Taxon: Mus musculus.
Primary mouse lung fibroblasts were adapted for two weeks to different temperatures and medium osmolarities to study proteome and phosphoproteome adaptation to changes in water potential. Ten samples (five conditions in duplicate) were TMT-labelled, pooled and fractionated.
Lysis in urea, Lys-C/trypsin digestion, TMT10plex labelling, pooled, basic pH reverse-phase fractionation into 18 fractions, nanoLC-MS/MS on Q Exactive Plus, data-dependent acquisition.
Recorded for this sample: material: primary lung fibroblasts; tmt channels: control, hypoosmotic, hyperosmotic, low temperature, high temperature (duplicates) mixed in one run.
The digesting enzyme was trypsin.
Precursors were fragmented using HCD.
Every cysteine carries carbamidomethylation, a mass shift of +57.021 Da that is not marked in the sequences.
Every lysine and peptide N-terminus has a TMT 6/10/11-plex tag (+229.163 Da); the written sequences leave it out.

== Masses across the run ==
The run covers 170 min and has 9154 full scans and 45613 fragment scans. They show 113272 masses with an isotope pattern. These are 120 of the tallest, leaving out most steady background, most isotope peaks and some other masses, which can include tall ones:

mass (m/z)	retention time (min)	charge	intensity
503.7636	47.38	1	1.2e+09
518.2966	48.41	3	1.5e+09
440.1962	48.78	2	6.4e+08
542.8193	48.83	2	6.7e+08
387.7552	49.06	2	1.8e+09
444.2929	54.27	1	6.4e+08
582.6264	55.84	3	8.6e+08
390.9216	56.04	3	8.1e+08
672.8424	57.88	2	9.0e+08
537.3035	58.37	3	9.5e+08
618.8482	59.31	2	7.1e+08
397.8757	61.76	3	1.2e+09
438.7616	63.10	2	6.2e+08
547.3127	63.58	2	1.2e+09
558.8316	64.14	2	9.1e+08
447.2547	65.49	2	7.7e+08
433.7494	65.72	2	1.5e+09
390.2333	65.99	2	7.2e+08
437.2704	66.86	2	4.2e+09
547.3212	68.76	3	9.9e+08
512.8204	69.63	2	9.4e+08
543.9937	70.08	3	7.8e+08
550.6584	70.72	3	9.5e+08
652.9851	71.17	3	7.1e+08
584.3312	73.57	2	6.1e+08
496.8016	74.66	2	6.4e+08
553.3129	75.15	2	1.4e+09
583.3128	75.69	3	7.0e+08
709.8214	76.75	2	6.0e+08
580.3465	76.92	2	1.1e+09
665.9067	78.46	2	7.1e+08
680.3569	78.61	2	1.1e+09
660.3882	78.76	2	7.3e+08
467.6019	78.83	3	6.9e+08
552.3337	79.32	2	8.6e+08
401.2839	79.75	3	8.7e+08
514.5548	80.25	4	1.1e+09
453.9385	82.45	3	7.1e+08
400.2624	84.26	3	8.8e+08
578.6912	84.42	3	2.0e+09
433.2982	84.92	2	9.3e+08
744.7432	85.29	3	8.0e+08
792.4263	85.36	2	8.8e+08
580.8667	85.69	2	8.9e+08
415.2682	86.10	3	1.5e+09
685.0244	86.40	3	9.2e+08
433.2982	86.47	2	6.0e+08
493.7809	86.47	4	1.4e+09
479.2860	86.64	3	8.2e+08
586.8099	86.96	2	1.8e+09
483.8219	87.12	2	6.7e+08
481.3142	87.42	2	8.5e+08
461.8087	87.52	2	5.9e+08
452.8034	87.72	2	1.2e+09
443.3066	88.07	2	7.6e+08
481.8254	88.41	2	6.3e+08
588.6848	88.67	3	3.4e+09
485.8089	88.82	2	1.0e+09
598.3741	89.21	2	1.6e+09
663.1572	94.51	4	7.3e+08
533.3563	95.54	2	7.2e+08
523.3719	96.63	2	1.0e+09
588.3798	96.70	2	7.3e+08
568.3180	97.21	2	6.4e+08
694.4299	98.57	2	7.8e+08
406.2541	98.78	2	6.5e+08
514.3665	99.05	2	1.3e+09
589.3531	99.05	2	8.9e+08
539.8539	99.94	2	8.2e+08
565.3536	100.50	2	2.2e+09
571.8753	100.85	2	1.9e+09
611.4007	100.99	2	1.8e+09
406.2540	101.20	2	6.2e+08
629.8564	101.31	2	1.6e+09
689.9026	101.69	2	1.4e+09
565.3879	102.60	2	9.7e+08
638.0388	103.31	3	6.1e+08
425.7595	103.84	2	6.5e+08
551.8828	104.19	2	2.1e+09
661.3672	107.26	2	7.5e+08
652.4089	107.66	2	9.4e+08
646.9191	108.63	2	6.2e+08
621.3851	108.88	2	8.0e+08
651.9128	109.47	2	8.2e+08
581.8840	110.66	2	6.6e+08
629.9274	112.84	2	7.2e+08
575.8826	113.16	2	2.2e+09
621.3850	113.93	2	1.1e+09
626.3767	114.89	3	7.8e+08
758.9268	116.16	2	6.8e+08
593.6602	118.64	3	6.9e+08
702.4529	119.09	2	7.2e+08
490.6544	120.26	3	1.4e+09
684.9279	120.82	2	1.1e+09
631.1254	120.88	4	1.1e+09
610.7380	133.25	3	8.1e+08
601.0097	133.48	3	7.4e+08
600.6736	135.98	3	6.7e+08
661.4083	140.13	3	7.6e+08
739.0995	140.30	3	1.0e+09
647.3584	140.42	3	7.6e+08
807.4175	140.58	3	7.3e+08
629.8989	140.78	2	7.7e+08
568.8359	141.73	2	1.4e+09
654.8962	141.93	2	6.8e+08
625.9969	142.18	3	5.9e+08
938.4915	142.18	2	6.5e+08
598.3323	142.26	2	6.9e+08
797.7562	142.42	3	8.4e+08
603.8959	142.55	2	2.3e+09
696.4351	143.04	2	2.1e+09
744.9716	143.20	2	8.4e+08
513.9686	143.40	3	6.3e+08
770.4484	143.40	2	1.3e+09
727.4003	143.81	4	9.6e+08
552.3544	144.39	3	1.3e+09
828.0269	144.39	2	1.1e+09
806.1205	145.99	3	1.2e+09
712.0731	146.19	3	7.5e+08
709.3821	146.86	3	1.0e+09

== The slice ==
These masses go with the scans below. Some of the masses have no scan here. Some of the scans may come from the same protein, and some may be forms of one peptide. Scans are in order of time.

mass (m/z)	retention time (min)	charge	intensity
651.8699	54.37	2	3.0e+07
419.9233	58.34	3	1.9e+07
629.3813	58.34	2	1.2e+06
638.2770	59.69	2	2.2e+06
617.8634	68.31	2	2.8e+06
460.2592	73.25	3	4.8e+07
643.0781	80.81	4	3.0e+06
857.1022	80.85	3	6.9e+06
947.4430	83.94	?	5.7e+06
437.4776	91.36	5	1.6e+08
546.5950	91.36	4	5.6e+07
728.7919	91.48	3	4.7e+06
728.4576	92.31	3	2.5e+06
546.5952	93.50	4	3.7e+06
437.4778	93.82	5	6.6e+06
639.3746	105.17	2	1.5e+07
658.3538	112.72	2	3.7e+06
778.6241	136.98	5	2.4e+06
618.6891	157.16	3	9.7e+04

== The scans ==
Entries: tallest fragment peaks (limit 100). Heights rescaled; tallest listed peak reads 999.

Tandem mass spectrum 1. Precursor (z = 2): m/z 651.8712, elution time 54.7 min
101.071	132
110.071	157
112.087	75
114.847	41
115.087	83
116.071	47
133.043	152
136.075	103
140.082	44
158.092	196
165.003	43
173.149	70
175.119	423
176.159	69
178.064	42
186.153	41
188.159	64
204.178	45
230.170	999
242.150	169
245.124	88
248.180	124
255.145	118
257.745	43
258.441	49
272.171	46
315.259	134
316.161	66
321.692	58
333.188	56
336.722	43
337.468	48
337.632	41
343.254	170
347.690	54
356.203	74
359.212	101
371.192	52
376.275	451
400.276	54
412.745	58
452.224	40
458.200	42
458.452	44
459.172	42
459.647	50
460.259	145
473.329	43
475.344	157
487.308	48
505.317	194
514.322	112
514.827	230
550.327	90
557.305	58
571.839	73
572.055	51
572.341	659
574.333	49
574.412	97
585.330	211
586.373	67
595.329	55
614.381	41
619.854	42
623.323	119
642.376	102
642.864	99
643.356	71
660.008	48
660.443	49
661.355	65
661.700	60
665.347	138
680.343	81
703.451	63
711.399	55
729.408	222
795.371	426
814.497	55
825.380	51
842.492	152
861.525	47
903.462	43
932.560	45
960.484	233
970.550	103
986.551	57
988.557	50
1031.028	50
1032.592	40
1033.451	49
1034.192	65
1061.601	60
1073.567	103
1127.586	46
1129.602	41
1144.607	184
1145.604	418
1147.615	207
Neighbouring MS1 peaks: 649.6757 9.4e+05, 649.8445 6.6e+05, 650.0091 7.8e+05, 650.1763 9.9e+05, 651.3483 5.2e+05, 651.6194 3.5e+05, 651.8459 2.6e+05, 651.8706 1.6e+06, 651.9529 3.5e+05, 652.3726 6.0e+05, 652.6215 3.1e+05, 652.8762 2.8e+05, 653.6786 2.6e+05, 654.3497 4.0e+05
Interpreted peaks:
  175.12 y(1) +R
  333.19 y(3) +AS
  574.33 y(5) +LQ
  661.36 y(6) +S
  903.46 y(8) +NQ
  960.48 y(9) +G
  343.25 b(1) +L
  400.28 b(2) +G
  514.32 b(3) +N
  642.38 b(4) +Q
  729.41 b(5) +S
  842.49 b(6) +L
  970.55 b(7) +Q
  158.09 y(1)-NH3
  245.12 y(2)-NH3
  316.16 y(3)-NH3
  557.31 y(5)-NH3
  711.40 b(5)-H2O
  315.26 a(1)
  614.38 a(4)
  814.50 a(6)
  642.86 prec-H2O^2
  643.36 prec-NH3^2
  101.07 immonium Q
  112.09 immonium R-NH3
  230.17 whole tag
Matches:
1) LGNQSLQASR (0.99)
Source protein: Ras-related protein Rab-31 (Rab31, Q921E2)

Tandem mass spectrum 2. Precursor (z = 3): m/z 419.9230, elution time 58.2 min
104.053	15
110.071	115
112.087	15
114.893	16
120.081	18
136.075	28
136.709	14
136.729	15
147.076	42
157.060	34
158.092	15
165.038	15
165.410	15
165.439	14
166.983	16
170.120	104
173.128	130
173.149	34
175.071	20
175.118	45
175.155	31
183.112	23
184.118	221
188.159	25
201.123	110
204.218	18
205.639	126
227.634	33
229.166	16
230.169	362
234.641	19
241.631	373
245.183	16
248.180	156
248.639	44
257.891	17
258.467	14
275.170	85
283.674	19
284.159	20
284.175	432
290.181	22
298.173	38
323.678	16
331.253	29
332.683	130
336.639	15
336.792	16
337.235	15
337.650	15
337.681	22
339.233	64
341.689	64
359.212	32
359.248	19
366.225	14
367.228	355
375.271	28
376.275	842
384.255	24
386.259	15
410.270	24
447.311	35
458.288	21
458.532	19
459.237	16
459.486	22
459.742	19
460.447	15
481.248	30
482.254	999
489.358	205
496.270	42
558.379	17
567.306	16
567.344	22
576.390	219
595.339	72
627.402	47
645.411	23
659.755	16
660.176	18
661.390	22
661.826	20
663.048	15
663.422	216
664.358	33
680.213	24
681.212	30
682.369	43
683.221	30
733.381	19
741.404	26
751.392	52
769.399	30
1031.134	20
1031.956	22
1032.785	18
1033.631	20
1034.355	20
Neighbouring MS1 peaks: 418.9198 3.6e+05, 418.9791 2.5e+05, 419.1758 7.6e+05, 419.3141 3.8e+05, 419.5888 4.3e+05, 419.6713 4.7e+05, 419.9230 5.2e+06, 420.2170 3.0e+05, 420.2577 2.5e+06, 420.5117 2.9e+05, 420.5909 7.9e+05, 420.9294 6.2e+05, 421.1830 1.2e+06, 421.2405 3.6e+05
Interpreted peaks:
  376.28 y(1) +K
  489.36 y(2) +I
  245.18 y(2)^2
  576.39 y(3) +S
  663.42 y(4) +S
  367.23 b(1) +H
  184.12 b(1)^2
  482.25 b(2) +D
  241.63 b(2)^2
  595.34 b(3) +I
  298.17 b(3)^2
  682.37 b(4) +S
  341.69 b(4)^2
  769.40 b(5) +S
  359.25 y(1)-NH3
  558.38 y(3)-H2O
  645.41 y(4)-H2O
  664.36 b(4)-H2O
  332.68 b(4)-H2O^2
  751.39 b(5)-H2O
  339.23 a(1)
  567.34 a(3)
  741.40 a(5)
  147.08 int SS-CO
  157.06 int SS-H2O
  173.13 int IS-CO
  175.07 int SS
  183.11 int IS-H2O
  201.12 int IS
  110.07 immonium H
  230.17 whole tag
Matches:
1) HDISSIK (0.99)
Source protein: Procollagen-lysine,2-oxoglutarate 5-dioxygenase 2 (Plod2, Q9R0B9)

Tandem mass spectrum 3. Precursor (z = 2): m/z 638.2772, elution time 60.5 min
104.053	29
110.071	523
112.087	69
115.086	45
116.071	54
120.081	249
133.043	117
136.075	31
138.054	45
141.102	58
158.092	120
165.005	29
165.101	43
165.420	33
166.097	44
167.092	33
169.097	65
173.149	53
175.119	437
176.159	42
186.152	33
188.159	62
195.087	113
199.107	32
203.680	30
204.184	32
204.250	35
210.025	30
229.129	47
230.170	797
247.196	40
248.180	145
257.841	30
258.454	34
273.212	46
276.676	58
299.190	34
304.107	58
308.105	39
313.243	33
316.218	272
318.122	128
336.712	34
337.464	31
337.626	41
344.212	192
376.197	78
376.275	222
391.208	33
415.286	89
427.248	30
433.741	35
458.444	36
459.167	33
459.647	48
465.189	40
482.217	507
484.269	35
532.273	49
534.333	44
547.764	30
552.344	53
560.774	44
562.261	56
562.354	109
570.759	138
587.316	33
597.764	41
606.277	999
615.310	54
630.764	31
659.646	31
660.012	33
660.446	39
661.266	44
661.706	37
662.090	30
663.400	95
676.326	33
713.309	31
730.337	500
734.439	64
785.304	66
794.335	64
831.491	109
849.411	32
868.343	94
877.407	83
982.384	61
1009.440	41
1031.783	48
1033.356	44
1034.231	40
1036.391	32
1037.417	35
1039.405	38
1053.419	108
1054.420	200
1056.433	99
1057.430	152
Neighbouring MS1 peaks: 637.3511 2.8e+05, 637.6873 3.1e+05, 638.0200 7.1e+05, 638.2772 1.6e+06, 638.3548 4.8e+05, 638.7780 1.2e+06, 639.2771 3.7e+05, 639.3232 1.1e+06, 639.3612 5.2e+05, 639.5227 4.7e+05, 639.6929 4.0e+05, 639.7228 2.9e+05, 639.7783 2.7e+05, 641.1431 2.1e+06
Interpreted peaks:
  175.12 y(1) +R
  482.22 y(3) +FC
  344.21 b(1) +N
  532.27 b(3) +MG
  794.34 b(5) +M(+15.99)D
  158.09 y(1)-NH3
  318.12 y(2)-NH3
  465.19 y(3)-NH3
  868.34 y(7)-CH4SO
  615.31 b(4)-CH4SO
  730.34 b(5)-CH4SO
  877.41 b(6)-CH4SO
  316.22 a(1)
  606.28 prec-CH4SO^2
  104.05 immonium M
  112.09 immonium R-NH3
  120.08 immonium F
  133.04 immonium C(cam)
  230.17 whole tag
Matches:
1) NMGM(+15.99)DFCR (0.50)
2) NM(+15.99)GMDFCR (0.45)
Positional isomers that this scan does not fully resolve.
Source protein: Procollagen-lysine,2-oxoglutarate 5-dioxygenase 2 (Plod2, Q9R0B9)

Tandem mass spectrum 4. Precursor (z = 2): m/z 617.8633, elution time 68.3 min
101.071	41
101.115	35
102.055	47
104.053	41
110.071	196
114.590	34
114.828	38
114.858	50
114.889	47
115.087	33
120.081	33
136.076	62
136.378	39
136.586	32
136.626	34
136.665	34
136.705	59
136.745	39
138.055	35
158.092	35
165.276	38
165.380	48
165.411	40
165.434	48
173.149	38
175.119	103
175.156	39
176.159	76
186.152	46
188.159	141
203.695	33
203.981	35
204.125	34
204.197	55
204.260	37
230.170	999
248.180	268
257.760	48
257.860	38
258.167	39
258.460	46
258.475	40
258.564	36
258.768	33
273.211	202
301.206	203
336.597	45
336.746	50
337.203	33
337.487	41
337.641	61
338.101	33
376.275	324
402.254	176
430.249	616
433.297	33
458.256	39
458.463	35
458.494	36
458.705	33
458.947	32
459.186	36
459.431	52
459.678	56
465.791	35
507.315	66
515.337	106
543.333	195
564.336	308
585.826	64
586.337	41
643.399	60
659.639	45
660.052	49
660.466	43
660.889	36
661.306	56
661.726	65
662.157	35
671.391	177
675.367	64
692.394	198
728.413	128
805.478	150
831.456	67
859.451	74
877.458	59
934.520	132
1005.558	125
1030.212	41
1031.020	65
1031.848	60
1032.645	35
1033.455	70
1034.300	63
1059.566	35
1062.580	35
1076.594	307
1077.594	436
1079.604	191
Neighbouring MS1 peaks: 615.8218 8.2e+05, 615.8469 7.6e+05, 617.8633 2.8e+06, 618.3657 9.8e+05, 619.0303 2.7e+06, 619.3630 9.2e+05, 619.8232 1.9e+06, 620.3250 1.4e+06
Interpreted peaks:
  376.28 y(1) +K
  507.32 y(2) +M
  564.34 y(3) +G
  692.39 y(4) +Q
  805.48 y(5) +I
  934.52 y(6) +E
  301.21 b(1) +A
  430.25 b(2) +E
  543.33 b(3) +I
  671.39 b(4) +Q
  728.41 b(5) +G
  859.45 b(6) +M
  675.37 y(4)-NH3
  273.21 a(1)
  402.25 a(2)
  515.34 a(3)
  643.40 a(4)
  831.46 a(6)
  101.07 immonium Q
  102.06 immonium E
  104.05 immonium M
  230.17 whole tag
Matches:
1) AEIQGMK (0.99)
Source protein: Guided entry of tail-anchored proteins factor 1 (Get1, Q8K0D7)

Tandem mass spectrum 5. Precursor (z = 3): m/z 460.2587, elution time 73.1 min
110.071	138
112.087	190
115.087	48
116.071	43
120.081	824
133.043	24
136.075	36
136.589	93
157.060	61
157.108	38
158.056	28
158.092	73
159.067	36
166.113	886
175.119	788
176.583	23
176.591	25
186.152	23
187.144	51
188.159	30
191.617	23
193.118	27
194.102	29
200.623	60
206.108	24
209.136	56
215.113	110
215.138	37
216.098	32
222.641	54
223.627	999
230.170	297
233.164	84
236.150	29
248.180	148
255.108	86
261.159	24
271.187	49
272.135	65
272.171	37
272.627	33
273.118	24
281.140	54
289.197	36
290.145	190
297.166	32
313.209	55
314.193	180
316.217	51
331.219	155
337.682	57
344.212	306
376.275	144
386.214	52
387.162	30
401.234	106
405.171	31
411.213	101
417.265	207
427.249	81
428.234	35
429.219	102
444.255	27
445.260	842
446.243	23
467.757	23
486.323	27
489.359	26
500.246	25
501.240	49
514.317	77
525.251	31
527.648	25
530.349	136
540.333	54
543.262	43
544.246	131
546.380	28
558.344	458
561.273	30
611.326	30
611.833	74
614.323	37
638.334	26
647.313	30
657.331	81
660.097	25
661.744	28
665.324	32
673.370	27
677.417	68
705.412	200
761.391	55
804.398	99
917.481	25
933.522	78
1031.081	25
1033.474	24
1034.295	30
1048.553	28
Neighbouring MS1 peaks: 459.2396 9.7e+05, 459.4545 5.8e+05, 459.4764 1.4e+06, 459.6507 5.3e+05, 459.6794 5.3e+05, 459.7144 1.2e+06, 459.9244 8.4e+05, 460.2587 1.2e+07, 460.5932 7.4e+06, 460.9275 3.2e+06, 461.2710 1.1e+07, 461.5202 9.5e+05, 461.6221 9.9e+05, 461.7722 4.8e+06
Interpreted peaks:
  175.12 y(1) +R
  331.22 y(2) +R
  166.11 y(2)^2
  446.24 y(3) +D
  223.63 y(3)^2
  561.27 y(4) +D
  281.14 y(4)^2
  337.68 y(5)^2 +I
  411.21 y(6)^2 +F
  467.76 y(7)^2 +L
  344.21 b(1) +N
  445.26 b(2) +T
  558.34 b(3) +L
  705.41 b(4) +F
  933.52 b(6) +ID
  1048.55 b(7) +D
  157.11 y(1)-H2O
  158.09 y(1)-NH3
  313.21 y(2)-H2O
  314.19 y(2)-NH3
  429.22 y(3)-NH3
  215.11 y(3)-NH3^2
  543.26 y(4)-H2O
  544.25 y(4)-NH3
  272.14 y(4)-H2O^2
  272.63 y(4)-NH3^2
  657.33 y(5)-NH3
  804.40 y(6)-NH3
  917.48 y(7)-NH3
  427.25 b(2)-H2O
  428.23 b(2)-NH3
  540.33 b(3)-H2O
  316.22 a(1)
  417.27 a(2)
  530.35 a(3)
  677.42 a(4)
  187.14 int TL-CO
  215.14 int TL
  233.16 int LF-CO
  261.16 int LF
  387.16 int DDR
  500.25 int IDDR
  112.09 immonium R-NH3
  120.08 immonium F
  230.17 whole tag
Matches:
1) NTLFIDDRR (0.99)
Source protein: Acid ceramidase (Asah1, Q9WV54)

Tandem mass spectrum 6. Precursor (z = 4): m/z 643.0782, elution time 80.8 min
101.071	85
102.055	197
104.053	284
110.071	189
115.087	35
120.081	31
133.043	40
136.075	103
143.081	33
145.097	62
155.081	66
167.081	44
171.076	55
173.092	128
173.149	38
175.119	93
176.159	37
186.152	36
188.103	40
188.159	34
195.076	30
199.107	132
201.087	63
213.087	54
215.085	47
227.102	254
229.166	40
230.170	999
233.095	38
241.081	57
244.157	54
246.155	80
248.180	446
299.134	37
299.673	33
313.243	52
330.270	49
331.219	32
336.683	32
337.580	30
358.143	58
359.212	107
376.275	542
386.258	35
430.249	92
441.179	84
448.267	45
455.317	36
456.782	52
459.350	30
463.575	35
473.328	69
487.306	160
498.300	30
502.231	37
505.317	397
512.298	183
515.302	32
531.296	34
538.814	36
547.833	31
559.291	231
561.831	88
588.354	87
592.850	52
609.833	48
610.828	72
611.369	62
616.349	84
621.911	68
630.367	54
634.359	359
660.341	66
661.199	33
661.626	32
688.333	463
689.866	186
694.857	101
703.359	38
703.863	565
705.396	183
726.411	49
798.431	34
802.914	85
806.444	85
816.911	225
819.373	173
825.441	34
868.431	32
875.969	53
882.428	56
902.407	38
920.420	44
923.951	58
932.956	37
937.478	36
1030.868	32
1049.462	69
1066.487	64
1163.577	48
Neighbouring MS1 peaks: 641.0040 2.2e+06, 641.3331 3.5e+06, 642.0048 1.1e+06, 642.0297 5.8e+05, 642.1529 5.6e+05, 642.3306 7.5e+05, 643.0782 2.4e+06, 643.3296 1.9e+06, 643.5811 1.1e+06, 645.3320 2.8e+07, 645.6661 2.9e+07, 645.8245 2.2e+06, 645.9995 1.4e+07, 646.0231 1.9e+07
Interpreted peaks:
  376.28 y(1) +K
  505.32 y(2) +E
  634.36 y(3) +E
  705.40 y(4) +A
  806.44 y(5) +T
  937.48 y(6) +M
  1163.58 y(8) +PE
  825.44 y(10)^2 +EK
  875.97 y(11)^2 +T
  359.21 b(1) +E
  430.25 b(2) +A
  559.29 b(3) +E
  688.33 b(4) +E
  819.37 b(5) +M
  920.42 b(6) +T
  1049.46 b(7) +E
  703.86 b(8)^2 +K
  816.91 b(10)^2 +PE
  882.43 b(11)^2 +M
  932.96 b(12)^2 +T
  487.31 y(2)-H2O
  244.16 y(2)-H2O^2
  616.35 y(3)-H2O
  902.41 b(6)-H2O
  694.86 b(8)-H2O^2
  923.95 b(12)-H2O^2
  331.22 a(1)
  531.30 a(3)
  660.34 a(4)
  145.10 int TA-CO
  155.08 int TA-H2O
  173.09 int TA
  199.11 int PE-CO
  201.09 int AE
  215.09 int MT-H2O
  227.10 int PE
  233.10 int MT
  358.14 int PEM
  455.32 int KP
  588.35 int TEK
  102.06 immonium E
  104.05 immonium M
  230.17 whole tag
Matches:
1) EAEEMTEKPEMTAEEK (0.99)
Source protein: Cilia- and flagella-associated protein 36 (Cfap36, Q8C6E0)

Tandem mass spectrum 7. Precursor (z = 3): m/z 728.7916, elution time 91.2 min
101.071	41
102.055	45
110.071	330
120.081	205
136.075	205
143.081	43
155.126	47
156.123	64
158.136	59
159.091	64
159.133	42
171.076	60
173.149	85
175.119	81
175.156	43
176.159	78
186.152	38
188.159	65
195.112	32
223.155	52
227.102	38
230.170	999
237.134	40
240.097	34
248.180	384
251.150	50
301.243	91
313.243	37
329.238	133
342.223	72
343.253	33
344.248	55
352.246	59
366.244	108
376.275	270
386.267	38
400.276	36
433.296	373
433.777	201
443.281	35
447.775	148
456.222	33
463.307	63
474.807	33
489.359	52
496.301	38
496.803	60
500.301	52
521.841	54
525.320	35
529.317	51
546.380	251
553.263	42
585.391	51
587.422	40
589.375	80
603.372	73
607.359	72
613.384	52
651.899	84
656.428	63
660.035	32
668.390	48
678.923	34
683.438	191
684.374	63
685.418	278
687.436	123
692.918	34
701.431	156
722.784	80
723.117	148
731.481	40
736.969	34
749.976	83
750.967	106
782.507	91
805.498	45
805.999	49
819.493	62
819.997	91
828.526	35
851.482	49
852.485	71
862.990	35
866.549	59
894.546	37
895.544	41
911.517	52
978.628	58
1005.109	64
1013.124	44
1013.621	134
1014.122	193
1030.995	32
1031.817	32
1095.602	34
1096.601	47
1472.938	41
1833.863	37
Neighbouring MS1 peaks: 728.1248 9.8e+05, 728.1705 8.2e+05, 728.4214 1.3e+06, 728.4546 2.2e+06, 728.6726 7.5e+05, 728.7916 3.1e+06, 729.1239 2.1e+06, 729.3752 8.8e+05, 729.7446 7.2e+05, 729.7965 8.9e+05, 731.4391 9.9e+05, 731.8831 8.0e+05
Interpreted peaks:
  376.28 y(1) +K
  433.30 y(2) +G
  546.38 y(3) +I
  683.44 y(4) +H
  342.22 y(4)^2
  782.51 y(5) +V
  978.63 y(7) +PV
  749.98 y(9)^2 +KY
  386.27 b(1) +R
  685.42 b(4) +LAD
  521.84 b(5)^2 +K
  603.37 b(6)^2 +Y
  651.90 b(7)^2 +P
  701.43 b(8)^2 +V
  750.97 b(9)^2 +V
  819.49 b(10)^2 +H
  668.39 b(4)-NH3
  692.92 b(8)-NH3^2
  895.54 b(12)-H2O^2
  722.78 prec-NH3^3
  110.07 immonium H
  136.08 immonium Y
  230.17 whole tag
  723.12 prec-NH3^3 13C
  820.00 b(10)^2 13C
Matches:
1) RLADKYPVVHIGK isolated at M+1 (0.99)
Source protein: Procollagen-lysine,2-oxoglutarate 5-dioxygenase 2 (Plod2, Q9R0B9)

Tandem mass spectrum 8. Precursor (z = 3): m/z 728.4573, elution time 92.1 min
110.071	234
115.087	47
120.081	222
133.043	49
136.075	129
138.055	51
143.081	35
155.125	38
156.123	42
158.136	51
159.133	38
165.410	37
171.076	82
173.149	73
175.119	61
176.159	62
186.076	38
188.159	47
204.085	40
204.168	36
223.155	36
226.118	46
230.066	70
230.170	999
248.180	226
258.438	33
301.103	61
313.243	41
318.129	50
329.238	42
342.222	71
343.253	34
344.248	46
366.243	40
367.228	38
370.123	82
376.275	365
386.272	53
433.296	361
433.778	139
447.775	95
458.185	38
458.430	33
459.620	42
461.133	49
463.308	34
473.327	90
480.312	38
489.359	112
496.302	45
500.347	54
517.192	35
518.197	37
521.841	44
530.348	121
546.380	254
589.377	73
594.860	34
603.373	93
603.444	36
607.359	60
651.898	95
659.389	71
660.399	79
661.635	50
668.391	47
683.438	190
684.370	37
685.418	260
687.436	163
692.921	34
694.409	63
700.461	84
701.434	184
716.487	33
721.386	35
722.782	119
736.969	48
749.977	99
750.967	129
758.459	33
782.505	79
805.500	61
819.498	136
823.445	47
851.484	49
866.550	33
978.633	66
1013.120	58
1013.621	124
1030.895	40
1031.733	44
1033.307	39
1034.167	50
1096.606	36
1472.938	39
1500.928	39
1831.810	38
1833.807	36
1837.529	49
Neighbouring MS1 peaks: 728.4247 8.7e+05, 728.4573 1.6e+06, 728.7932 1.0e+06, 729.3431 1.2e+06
Interpreted peaks:
  376.28 y(1) +K
  433.30 y(2) +G
  546.38 y(3) +I
  683.44 y(4) +H
  342.22 y(4)^2
  782.51 y(5) +V
  978.63 y(7) +PV
  749.98 y(9)^2 +KY
  386.27 b(1) +R
  685.42 b(4) +LAD
  521.84 b(5)^2 +K
  603.37 b(6)^2 +Y
  651.90 b(7)^2 +P
  701.43 b(8)^2 +V
  1500.93 b(9) +V
  750.97 b(9)^2
  819.50 b(10)^2 +H
  668.39 b(4)-NH3
  594.86 b(6)-NH3^2
  692.92 b(8)-NH3^2
  1472.94 a(9)
  722.78 prec-NH3^3
  110.07 immonium H
  136.08 immonium Y
  230.17 whole tag
Matches:
1) RLADKYPVVHIGK (0.99)
Source protein: Procollagen-lysine,2-oxoglutarate 5-dioxygenase 2 (Plod2, Q9R0B9)

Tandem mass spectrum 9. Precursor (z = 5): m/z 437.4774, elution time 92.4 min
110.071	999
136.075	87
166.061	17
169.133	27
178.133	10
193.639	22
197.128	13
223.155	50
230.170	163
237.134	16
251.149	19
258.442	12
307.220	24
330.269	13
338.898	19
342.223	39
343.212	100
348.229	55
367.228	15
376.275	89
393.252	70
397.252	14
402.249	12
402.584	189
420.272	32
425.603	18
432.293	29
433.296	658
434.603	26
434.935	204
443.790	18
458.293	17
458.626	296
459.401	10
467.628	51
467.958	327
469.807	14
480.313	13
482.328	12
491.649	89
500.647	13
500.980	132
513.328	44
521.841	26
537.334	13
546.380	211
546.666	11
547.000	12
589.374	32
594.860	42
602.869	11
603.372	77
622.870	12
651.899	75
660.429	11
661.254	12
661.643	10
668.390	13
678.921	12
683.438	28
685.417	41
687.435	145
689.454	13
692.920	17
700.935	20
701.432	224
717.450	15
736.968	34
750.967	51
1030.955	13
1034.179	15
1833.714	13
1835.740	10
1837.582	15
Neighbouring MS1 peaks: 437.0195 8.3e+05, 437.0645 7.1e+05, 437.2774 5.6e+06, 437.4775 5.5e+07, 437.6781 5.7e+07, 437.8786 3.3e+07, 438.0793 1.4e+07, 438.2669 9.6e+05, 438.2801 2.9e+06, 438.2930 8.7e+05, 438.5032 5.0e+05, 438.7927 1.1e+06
The same neutral mass as scan 8, in a different charge state and at about the same time. Shared peaks include that scan's b(7)^2, b(8)^2, b(9)^2, y(1), y(2), y(3), y(4) and y(4)^2.
Interpreted peaks:
  376.28 y(1) +K
  433.30 y(2) +G
  546.38 y(3) +I
  683.44 y(4) +H
  342.22 y(4)^2
  193.64 b(1)^2 +R
  685.42 b(4) +LAD
  343.21 b(4)^2
  521.84 b(5)^2 +K
  348.23 b(5)^3
  603.37 b(6)^2 +Y
  402.58 b(6)^3
  651.90 b(7)^2 +P
  434.94 b(7)^3
  701.43 b(8)^2 +V
  467.96 b(8)^3
  750.97 b(9)^2 +V
  500.98 b(9)^3
  546.67 b(10)^3 +H
  482.33 b(2)-NH3
  668.39 b(4)-NH3
  513.33 b(5)-NH3^2
  594.86 b(6)-NH3^2
  692.92 b(8)-NH3^2
  169.13 int PV-CO
  197.13 int PV
  223.16 int HI-CO
  237.13 int VH
  251.15 int HI
  717.45 int KYPV
  110.07 immonium H
  136.08 immonium Y
  230.17 whole tag
  547.00 b(10)^3 13C
Matches:
1) RLADKYPVVHIGK (0.99)
Source protein: Procollagen-lysine,2-oxoglutarate 5-dioxygenase 2 (Plod2, Q9R0B9)

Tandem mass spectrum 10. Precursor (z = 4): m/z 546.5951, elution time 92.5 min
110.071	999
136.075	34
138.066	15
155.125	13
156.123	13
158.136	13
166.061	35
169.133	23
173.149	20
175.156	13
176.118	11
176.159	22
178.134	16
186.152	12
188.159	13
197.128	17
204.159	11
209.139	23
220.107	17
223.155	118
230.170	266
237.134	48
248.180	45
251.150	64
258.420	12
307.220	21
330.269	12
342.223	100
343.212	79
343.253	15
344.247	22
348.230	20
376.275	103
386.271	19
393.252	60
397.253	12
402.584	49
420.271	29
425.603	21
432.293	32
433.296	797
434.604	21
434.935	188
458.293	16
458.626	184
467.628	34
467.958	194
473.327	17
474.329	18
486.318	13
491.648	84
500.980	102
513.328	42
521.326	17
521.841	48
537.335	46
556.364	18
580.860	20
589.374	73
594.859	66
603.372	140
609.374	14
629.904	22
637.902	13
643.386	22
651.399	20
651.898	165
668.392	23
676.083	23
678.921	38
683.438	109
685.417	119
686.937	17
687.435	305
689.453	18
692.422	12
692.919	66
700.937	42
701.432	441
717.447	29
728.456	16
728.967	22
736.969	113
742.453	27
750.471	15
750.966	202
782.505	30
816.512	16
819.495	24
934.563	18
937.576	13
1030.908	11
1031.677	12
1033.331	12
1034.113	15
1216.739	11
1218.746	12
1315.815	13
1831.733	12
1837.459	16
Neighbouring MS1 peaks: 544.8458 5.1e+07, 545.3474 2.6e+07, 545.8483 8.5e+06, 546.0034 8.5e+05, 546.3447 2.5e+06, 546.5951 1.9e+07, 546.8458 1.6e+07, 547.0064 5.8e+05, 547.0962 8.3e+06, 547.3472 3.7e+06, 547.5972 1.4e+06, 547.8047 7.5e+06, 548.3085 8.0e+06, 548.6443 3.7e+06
Same neutral mass as scan 9, in a different charge state and at about the same time. Shared peaks include that scan's b(8)^2, b(8)^3, b(9)^2, b(9)^3, y(1), y(2), y(4) and y(4)^2.
Interpreted peaks:
  376.28 y(1) +K
  433.30 y(2) +G
  683.44 y(4) +HI
  342.22 y(4)^2
  782.51 y(5) +V
  386.27 b(1) +R
  685.42 b(4) +LAD
  343.21 b(4)^2
  521.84 b(5)^2 +K
  348.23 b(5)^3
  603.37 b(6)^2 +Y
  402.58 b(6)^3
  651.90 b(7)^2 +P
  434.94 b(7)^3
  701.43 b(8)^2 +V
  467.96 b(8)^3
  750.97 b(9)^2 +V
  500.98 b(9)^3
  819.50 b(10)^2 +H
  668.39 b(4)-NH3
  513.33 b(5)-NH3^2
  594.86 b(6)-NH3^2
  643.39 b(7)-NH3^2
  692.42 b(8)-H2O^2
  692.92 b(8)-NH3^2
  742.45 b(9)-NH3^2
  728.46 prec^3
  169.13 int PV-CO
  197.13 int PV
  209.14 int VH-CO
  223.16 int HI-CO
  237.13 int VH
  251.15 int HI
  521.33 int KY
  717.45 int KYPV
  110.07 immonium H
  136.08 immonium Y
  230.17 whole tag
Matches:
1) RLADKYPVVHIGK (0.99)
Source protein: Procollagen-lysine,2-oxoglutarate 5-dioxygenase 2 (Plod2, Q9R0B9)

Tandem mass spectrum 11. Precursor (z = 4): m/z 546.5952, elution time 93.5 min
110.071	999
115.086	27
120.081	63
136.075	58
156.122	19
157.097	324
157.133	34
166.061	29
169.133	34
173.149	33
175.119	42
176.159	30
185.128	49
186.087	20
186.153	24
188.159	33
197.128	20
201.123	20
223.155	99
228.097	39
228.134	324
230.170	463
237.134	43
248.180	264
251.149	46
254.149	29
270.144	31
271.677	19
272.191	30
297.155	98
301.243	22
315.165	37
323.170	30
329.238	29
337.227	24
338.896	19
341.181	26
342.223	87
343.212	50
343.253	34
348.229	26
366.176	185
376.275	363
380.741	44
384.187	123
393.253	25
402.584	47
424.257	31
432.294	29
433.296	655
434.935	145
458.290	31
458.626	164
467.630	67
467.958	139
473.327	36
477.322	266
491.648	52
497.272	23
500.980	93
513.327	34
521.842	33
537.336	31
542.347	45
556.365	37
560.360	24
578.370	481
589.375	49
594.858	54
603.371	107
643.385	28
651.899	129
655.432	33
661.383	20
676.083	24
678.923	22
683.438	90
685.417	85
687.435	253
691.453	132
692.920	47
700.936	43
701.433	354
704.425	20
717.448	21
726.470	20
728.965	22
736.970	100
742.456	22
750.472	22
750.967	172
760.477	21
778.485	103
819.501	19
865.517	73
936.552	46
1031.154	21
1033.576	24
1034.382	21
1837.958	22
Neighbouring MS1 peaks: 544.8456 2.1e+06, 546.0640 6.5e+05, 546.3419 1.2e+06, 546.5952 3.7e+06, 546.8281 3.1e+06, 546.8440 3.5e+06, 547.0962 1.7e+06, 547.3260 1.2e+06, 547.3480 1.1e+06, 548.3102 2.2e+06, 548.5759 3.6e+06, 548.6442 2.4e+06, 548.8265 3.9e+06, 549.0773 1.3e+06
The same precursor as scan 10. Recurring here: scan 10's b(8)^3, b(9)^2, b(9)^3, b(10)^2, y(1), y(2), y(4) and y(4)^2.
Interpreted peaks:
  376.28 y(1) +K
  433.30 y(2) +G
  683.44 y(4) +HI
  342.22 y(4)^2
  685.42 b(4)
  343.21 b(4)^2
  521.84 b(5)^2 +K
  348.23 b(5)^3
  603.37 b(6)^2 +Y
  402.58 b(6)^3
  651.90 b(7)^2 +P
  434.94 b(7)^3
  701.43 b(8)^2 +V
  467.96 b(8)^3
  750.97 b(9)^2 +V
  500.98 b(9)^3
  819.50 b(10)^2 +H
  513.33 b(5)-NH3^2
  594.86 b(6)-NH3^2
  643.39 b(7)-NH3^2
  692.92 b(8)-NH3^2
  742.46 b(9)-NH3^2
  157.13 int LA-CO
  169.13 int PV-CO
  185.13 int LA
  197.13 int PV
  223.16 int HI-CO
  237.13 int VH
  251.15 int HI
  717.45 int KYPV
  110.07 immonium H
  136.08 immonium Y
  230.17 whole tag
Matches:
1) RLADKYPVVHIGK (0.99)
Source protein: Procollagen-lysine,2-oxoglutarate 5-dioxygenase 2 (Plod2, Q9R0B9)

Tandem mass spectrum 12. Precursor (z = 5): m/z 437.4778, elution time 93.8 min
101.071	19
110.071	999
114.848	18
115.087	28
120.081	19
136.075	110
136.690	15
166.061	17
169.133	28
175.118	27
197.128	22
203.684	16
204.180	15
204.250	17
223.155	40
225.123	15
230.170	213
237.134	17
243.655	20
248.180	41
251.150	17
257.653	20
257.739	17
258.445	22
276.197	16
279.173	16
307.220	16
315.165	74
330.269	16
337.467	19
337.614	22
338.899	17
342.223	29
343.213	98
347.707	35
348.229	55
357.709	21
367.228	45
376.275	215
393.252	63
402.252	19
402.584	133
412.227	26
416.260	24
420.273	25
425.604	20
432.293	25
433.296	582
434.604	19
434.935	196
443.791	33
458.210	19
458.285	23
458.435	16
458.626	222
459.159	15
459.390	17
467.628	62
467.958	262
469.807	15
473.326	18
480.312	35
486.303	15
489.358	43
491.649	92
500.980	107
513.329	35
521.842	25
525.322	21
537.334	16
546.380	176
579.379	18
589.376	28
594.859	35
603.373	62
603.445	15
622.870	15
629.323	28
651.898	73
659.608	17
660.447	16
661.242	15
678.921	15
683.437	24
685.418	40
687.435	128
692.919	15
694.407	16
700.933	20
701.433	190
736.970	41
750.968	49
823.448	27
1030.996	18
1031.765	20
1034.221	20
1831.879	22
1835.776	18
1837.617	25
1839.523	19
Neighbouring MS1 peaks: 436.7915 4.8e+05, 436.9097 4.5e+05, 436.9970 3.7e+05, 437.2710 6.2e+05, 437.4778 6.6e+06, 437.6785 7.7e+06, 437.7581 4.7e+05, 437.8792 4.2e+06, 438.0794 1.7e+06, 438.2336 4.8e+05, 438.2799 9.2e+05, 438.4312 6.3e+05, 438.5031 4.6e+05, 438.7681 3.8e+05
The same neutral mass as scan 11, at another charge and at about the same time. Recurring here: that scan's b(8)^2, b(8)^3, b(9)^2, b(9)^3, y(1), y(2), y(4) and y(4)^2.
Interpreted peaks:
  376.28 y(1) +K
  433.30 y(2) +G
  546.38 y(3) +I
  683.44 y(4) +H
  342.22 y(4)^2
  685.42 b(4)
  343.21 b(4)^2
  521.84 b(5)^2 +K
  348.23 b(5)^3
  603.37 b(6)^2 +Y
  402.58 b(6)^3
  651.90 b(7)^2 +P
  434.94 b(7)^3
  701.43 b(8)^2 +V
  467.96 b(8)^3
  750.97 b(9)^2 +V
  500.98 b(9)^3
  513.33 b(5)-NH3^2
  594.86 b(6)-NH3^2
  692.92 b(8)-NH3^2
  169.13 int PV-CO
  197.13 int PV
  223.16 int HI-CO
  237.13 int VH
  251.15 int HI
  110.07 immonium H
  136.08 immonium Y
  230.17 whole tag
Matches:
1) RLADKYPVVHIGK (0.99)
Source protein: Procollagen-lysine,2-oxoglutarate 5-dioxygenase 2 (Plod2, Q9R0B9)

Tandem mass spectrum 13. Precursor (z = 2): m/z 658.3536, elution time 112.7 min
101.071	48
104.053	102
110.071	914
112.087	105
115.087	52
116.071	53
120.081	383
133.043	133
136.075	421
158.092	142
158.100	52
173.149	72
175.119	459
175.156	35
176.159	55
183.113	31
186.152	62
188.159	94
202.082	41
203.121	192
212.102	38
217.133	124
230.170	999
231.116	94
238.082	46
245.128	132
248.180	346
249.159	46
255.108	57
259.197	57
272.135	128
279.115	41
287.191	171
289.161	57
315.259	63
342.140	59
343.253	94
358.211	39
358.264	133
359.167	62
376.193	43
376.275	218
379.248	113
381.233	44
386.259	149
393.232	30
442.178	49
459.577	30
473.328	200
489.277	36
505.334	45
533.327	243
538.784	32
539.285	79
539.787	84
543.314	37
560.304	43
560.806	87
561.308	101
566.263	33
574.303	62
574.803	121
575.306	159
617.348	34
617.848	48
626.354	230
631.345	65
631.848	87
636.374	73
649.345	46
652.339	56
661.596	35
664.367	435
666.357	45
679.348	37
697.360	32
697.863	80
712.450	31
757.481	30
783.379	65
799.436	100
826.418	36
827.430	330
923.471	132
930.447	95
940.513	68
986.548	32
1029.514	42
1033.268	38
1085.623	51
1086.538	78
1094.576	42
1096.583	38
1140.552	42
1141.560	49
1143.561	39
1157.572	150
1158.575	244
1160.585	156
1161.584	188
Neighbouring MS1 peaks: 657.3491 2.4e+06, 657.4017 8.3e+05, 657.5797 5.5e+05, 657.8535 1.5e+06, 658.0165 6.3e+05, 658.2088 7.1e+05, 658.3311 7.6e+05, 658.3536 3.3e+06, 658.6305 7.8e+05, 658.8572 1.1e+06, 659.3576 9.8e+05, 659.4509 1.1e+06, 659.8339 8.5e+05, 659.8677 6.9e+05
Interpreted peaks:
  175.12 y(1) +R
  289.16 y(2) +N
  376.19 y(3) +S
  489.28 y(4) +I
  652.34 y(5) +Y
  783.38 y(6) +M
  930.45 y(7) +F
  1029.51 y(8) +V
  287.19 b(1) +G
  386.26 b(2) +V
  533.33 b(3) +F
  664.37 b(4) +M
  827.43 b(5) +Y
  940.51 b(6) +I
  158.09 y(1)-NH3
  272.14 y(2)-NH3
  359.17 y(3)-NH3
  259.20 a(1)
  358.26 a(2)
  505.33 a(3)
  636.37 a(4)
  799.44 a(5)
  649.35 prec-H2O^2
  442.18 int FMY
  104.05 immonium M
  112.09 immonium R-NH3
  120.08 immonium F
  136.08 immonium Y
  230.17 whole tag
Matches:
1) GVFMYISNR (0.99)
Source protein: Procollagen-lysine,2-oxoglutarate 5-dioxygenase 2 (Plod2, Q9R0B9)

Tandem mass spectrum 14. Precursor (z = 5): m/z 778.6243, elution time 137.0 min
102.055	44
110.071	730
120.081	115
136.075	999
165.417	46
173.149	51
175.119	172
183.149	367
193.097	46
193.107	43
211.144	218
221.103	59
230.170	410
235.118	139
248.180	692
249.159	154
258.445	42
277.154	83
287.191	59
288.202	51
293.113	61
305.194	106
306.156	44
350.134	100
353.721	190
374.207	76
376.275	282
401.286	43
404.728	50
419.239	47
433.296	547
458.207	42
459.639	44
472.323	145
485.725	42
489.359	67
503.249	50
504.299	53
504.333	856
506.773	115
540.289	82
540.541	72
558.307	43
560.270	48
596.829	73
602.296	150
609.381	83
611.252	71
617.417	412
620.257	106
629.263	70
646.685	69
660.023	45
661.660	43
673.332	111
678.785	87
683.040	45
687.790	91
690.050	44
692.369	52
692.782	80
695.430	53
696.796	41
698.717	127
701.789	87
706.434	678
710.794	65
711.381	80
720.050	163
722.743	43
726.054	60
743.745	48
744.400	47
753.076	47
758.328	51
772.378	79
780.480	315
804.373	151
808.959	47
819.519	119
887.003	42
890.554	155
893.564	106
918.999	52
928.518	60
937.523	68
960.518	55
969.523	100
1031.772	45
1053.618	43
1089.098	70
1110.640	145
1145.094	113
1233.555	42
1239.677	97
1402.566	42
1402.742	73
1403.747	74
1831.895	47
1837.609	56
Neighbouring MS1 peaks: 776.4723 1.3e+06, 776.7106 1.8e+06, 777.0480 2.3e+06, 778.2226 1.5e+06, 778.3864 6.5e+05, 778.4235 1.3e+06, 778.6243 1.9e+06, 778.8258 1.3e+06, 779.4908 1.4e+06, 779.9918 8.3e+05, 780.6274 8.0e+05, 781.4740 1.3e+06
Interpreted peaks: no assignments
Matches: no reliable match

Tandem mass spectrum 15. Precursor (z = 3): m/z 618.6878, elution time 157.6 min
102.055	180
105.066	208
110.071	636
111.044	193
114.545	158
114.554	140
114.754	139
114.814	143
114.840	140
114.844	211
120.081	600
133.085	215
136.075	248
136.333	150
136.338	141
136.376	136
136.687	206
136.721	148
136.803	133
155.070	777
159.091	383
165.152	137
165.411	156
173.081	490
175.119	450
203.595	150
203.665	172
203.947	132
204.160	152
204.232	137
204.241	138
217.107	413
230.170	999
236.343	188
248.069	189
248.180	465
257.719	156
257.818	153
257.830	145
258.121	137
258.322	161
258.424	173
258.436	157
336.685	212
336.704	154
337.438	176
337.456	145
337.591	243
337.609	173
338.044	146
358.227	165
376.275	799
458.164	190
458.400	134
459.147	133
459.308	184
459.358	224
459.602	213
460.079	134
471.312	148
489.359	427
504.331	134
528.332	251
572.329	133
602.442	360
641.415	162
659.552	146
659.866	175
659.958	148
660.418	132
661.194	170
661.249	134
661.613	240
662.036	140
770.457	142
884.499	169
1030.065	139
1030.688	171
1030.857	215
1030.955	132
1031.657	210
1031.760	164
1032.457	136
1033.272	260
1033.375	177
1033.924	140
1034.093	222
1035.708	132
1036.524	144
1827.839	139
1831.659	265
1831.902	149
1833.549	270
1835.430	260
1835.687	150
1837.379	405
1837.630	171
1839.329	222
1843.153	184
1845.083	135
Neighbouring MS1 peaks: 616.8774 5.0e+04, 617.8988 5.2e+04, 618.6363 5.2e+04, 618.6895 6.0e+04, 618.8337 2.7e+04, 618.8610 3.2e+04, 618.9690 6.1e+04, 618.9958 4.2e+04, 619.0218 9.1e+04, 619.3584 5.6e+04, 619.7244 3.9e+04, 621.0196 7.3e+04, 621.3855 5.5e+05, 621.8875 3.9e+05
Interpreted peaks:
  175.12 y(1) +R
  572.33 y(4) +HFI
  358.23 b(1) +Q
  471.31 b(2) +I
  528.33 b(3) +G
  641.42 b(4) +L
  770.46 b(5) +E
  884.50 b(6) +N
  102.06 immonium E
  110.07 immonium H
  120.08 immonium F
  159.09 immonium W
  230.17 whole tag
Matches:
1) QIGLENVWLHFIR (0.90)
Source protein: Procollagen-lysine,2-oxoglutarate 5-dioxygenase 2 (Plod2, Q9R0B9)

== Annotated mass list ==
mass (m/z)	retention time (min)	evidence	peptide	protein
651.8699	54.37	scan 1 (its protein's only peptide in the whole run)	LGNQSLQASR	Rab31 (rests on one peptide)
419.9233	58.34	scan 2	HDISSIK	Plod2
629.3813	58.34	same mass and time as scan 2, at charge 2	HDISSIK	Plod2
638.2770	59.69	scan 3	NMGM(+15.99)DFCR (site uncertain)	Plod2
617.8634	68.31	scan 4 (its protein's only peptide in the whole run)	AEIQGMK	Get1 (rests on one peptide)
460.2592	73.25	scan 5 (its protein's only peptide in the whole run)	NTLFIDDRR	Asah1 (rests on one peptide)
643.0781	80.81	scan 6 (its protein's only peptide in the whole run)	EAEEMTEKPEMTAEEK	Cfap36 (rests on one peptide)
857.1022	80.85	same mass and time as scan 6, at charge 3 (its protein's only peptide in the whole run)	EAEEMTEKPEMTAEEK	Cfap36 (rests on one peptide)
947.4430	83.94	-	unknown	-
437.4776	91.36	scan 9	RLADKYPVVHIGK	Plod2
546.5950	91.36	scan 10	RLADKYPVVHIGK	Plod2
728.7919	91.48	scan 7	RLADKYPVVHIGK isolated at M+1	Plod2
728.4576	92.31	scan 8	RLADKYPVVHIGK	Plod2
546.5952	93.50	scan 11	RLADKYPVVHIGK	Plod2
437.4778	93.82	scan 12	RLADKYPVVHIGK	Plod2
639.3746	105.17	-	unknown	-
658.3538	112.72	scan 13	GVFMYISNR	Plod2
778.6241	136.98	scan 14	unknown	-
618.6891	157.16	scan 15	QIGLENVWLHFIR	Plod2

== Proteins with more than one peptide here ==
- Scans 2, 3, 7, 8, 9, 10, 11, 12, 13 and 15: 5 peptides of Procollagen-lysine,2-oxoglutarate 5-dioxygenase 2 (Plod2, Q9R0B9). These scans cover residues 149-161, 352-358, 373-380, 501-509 and 615-627 of its 737 residues.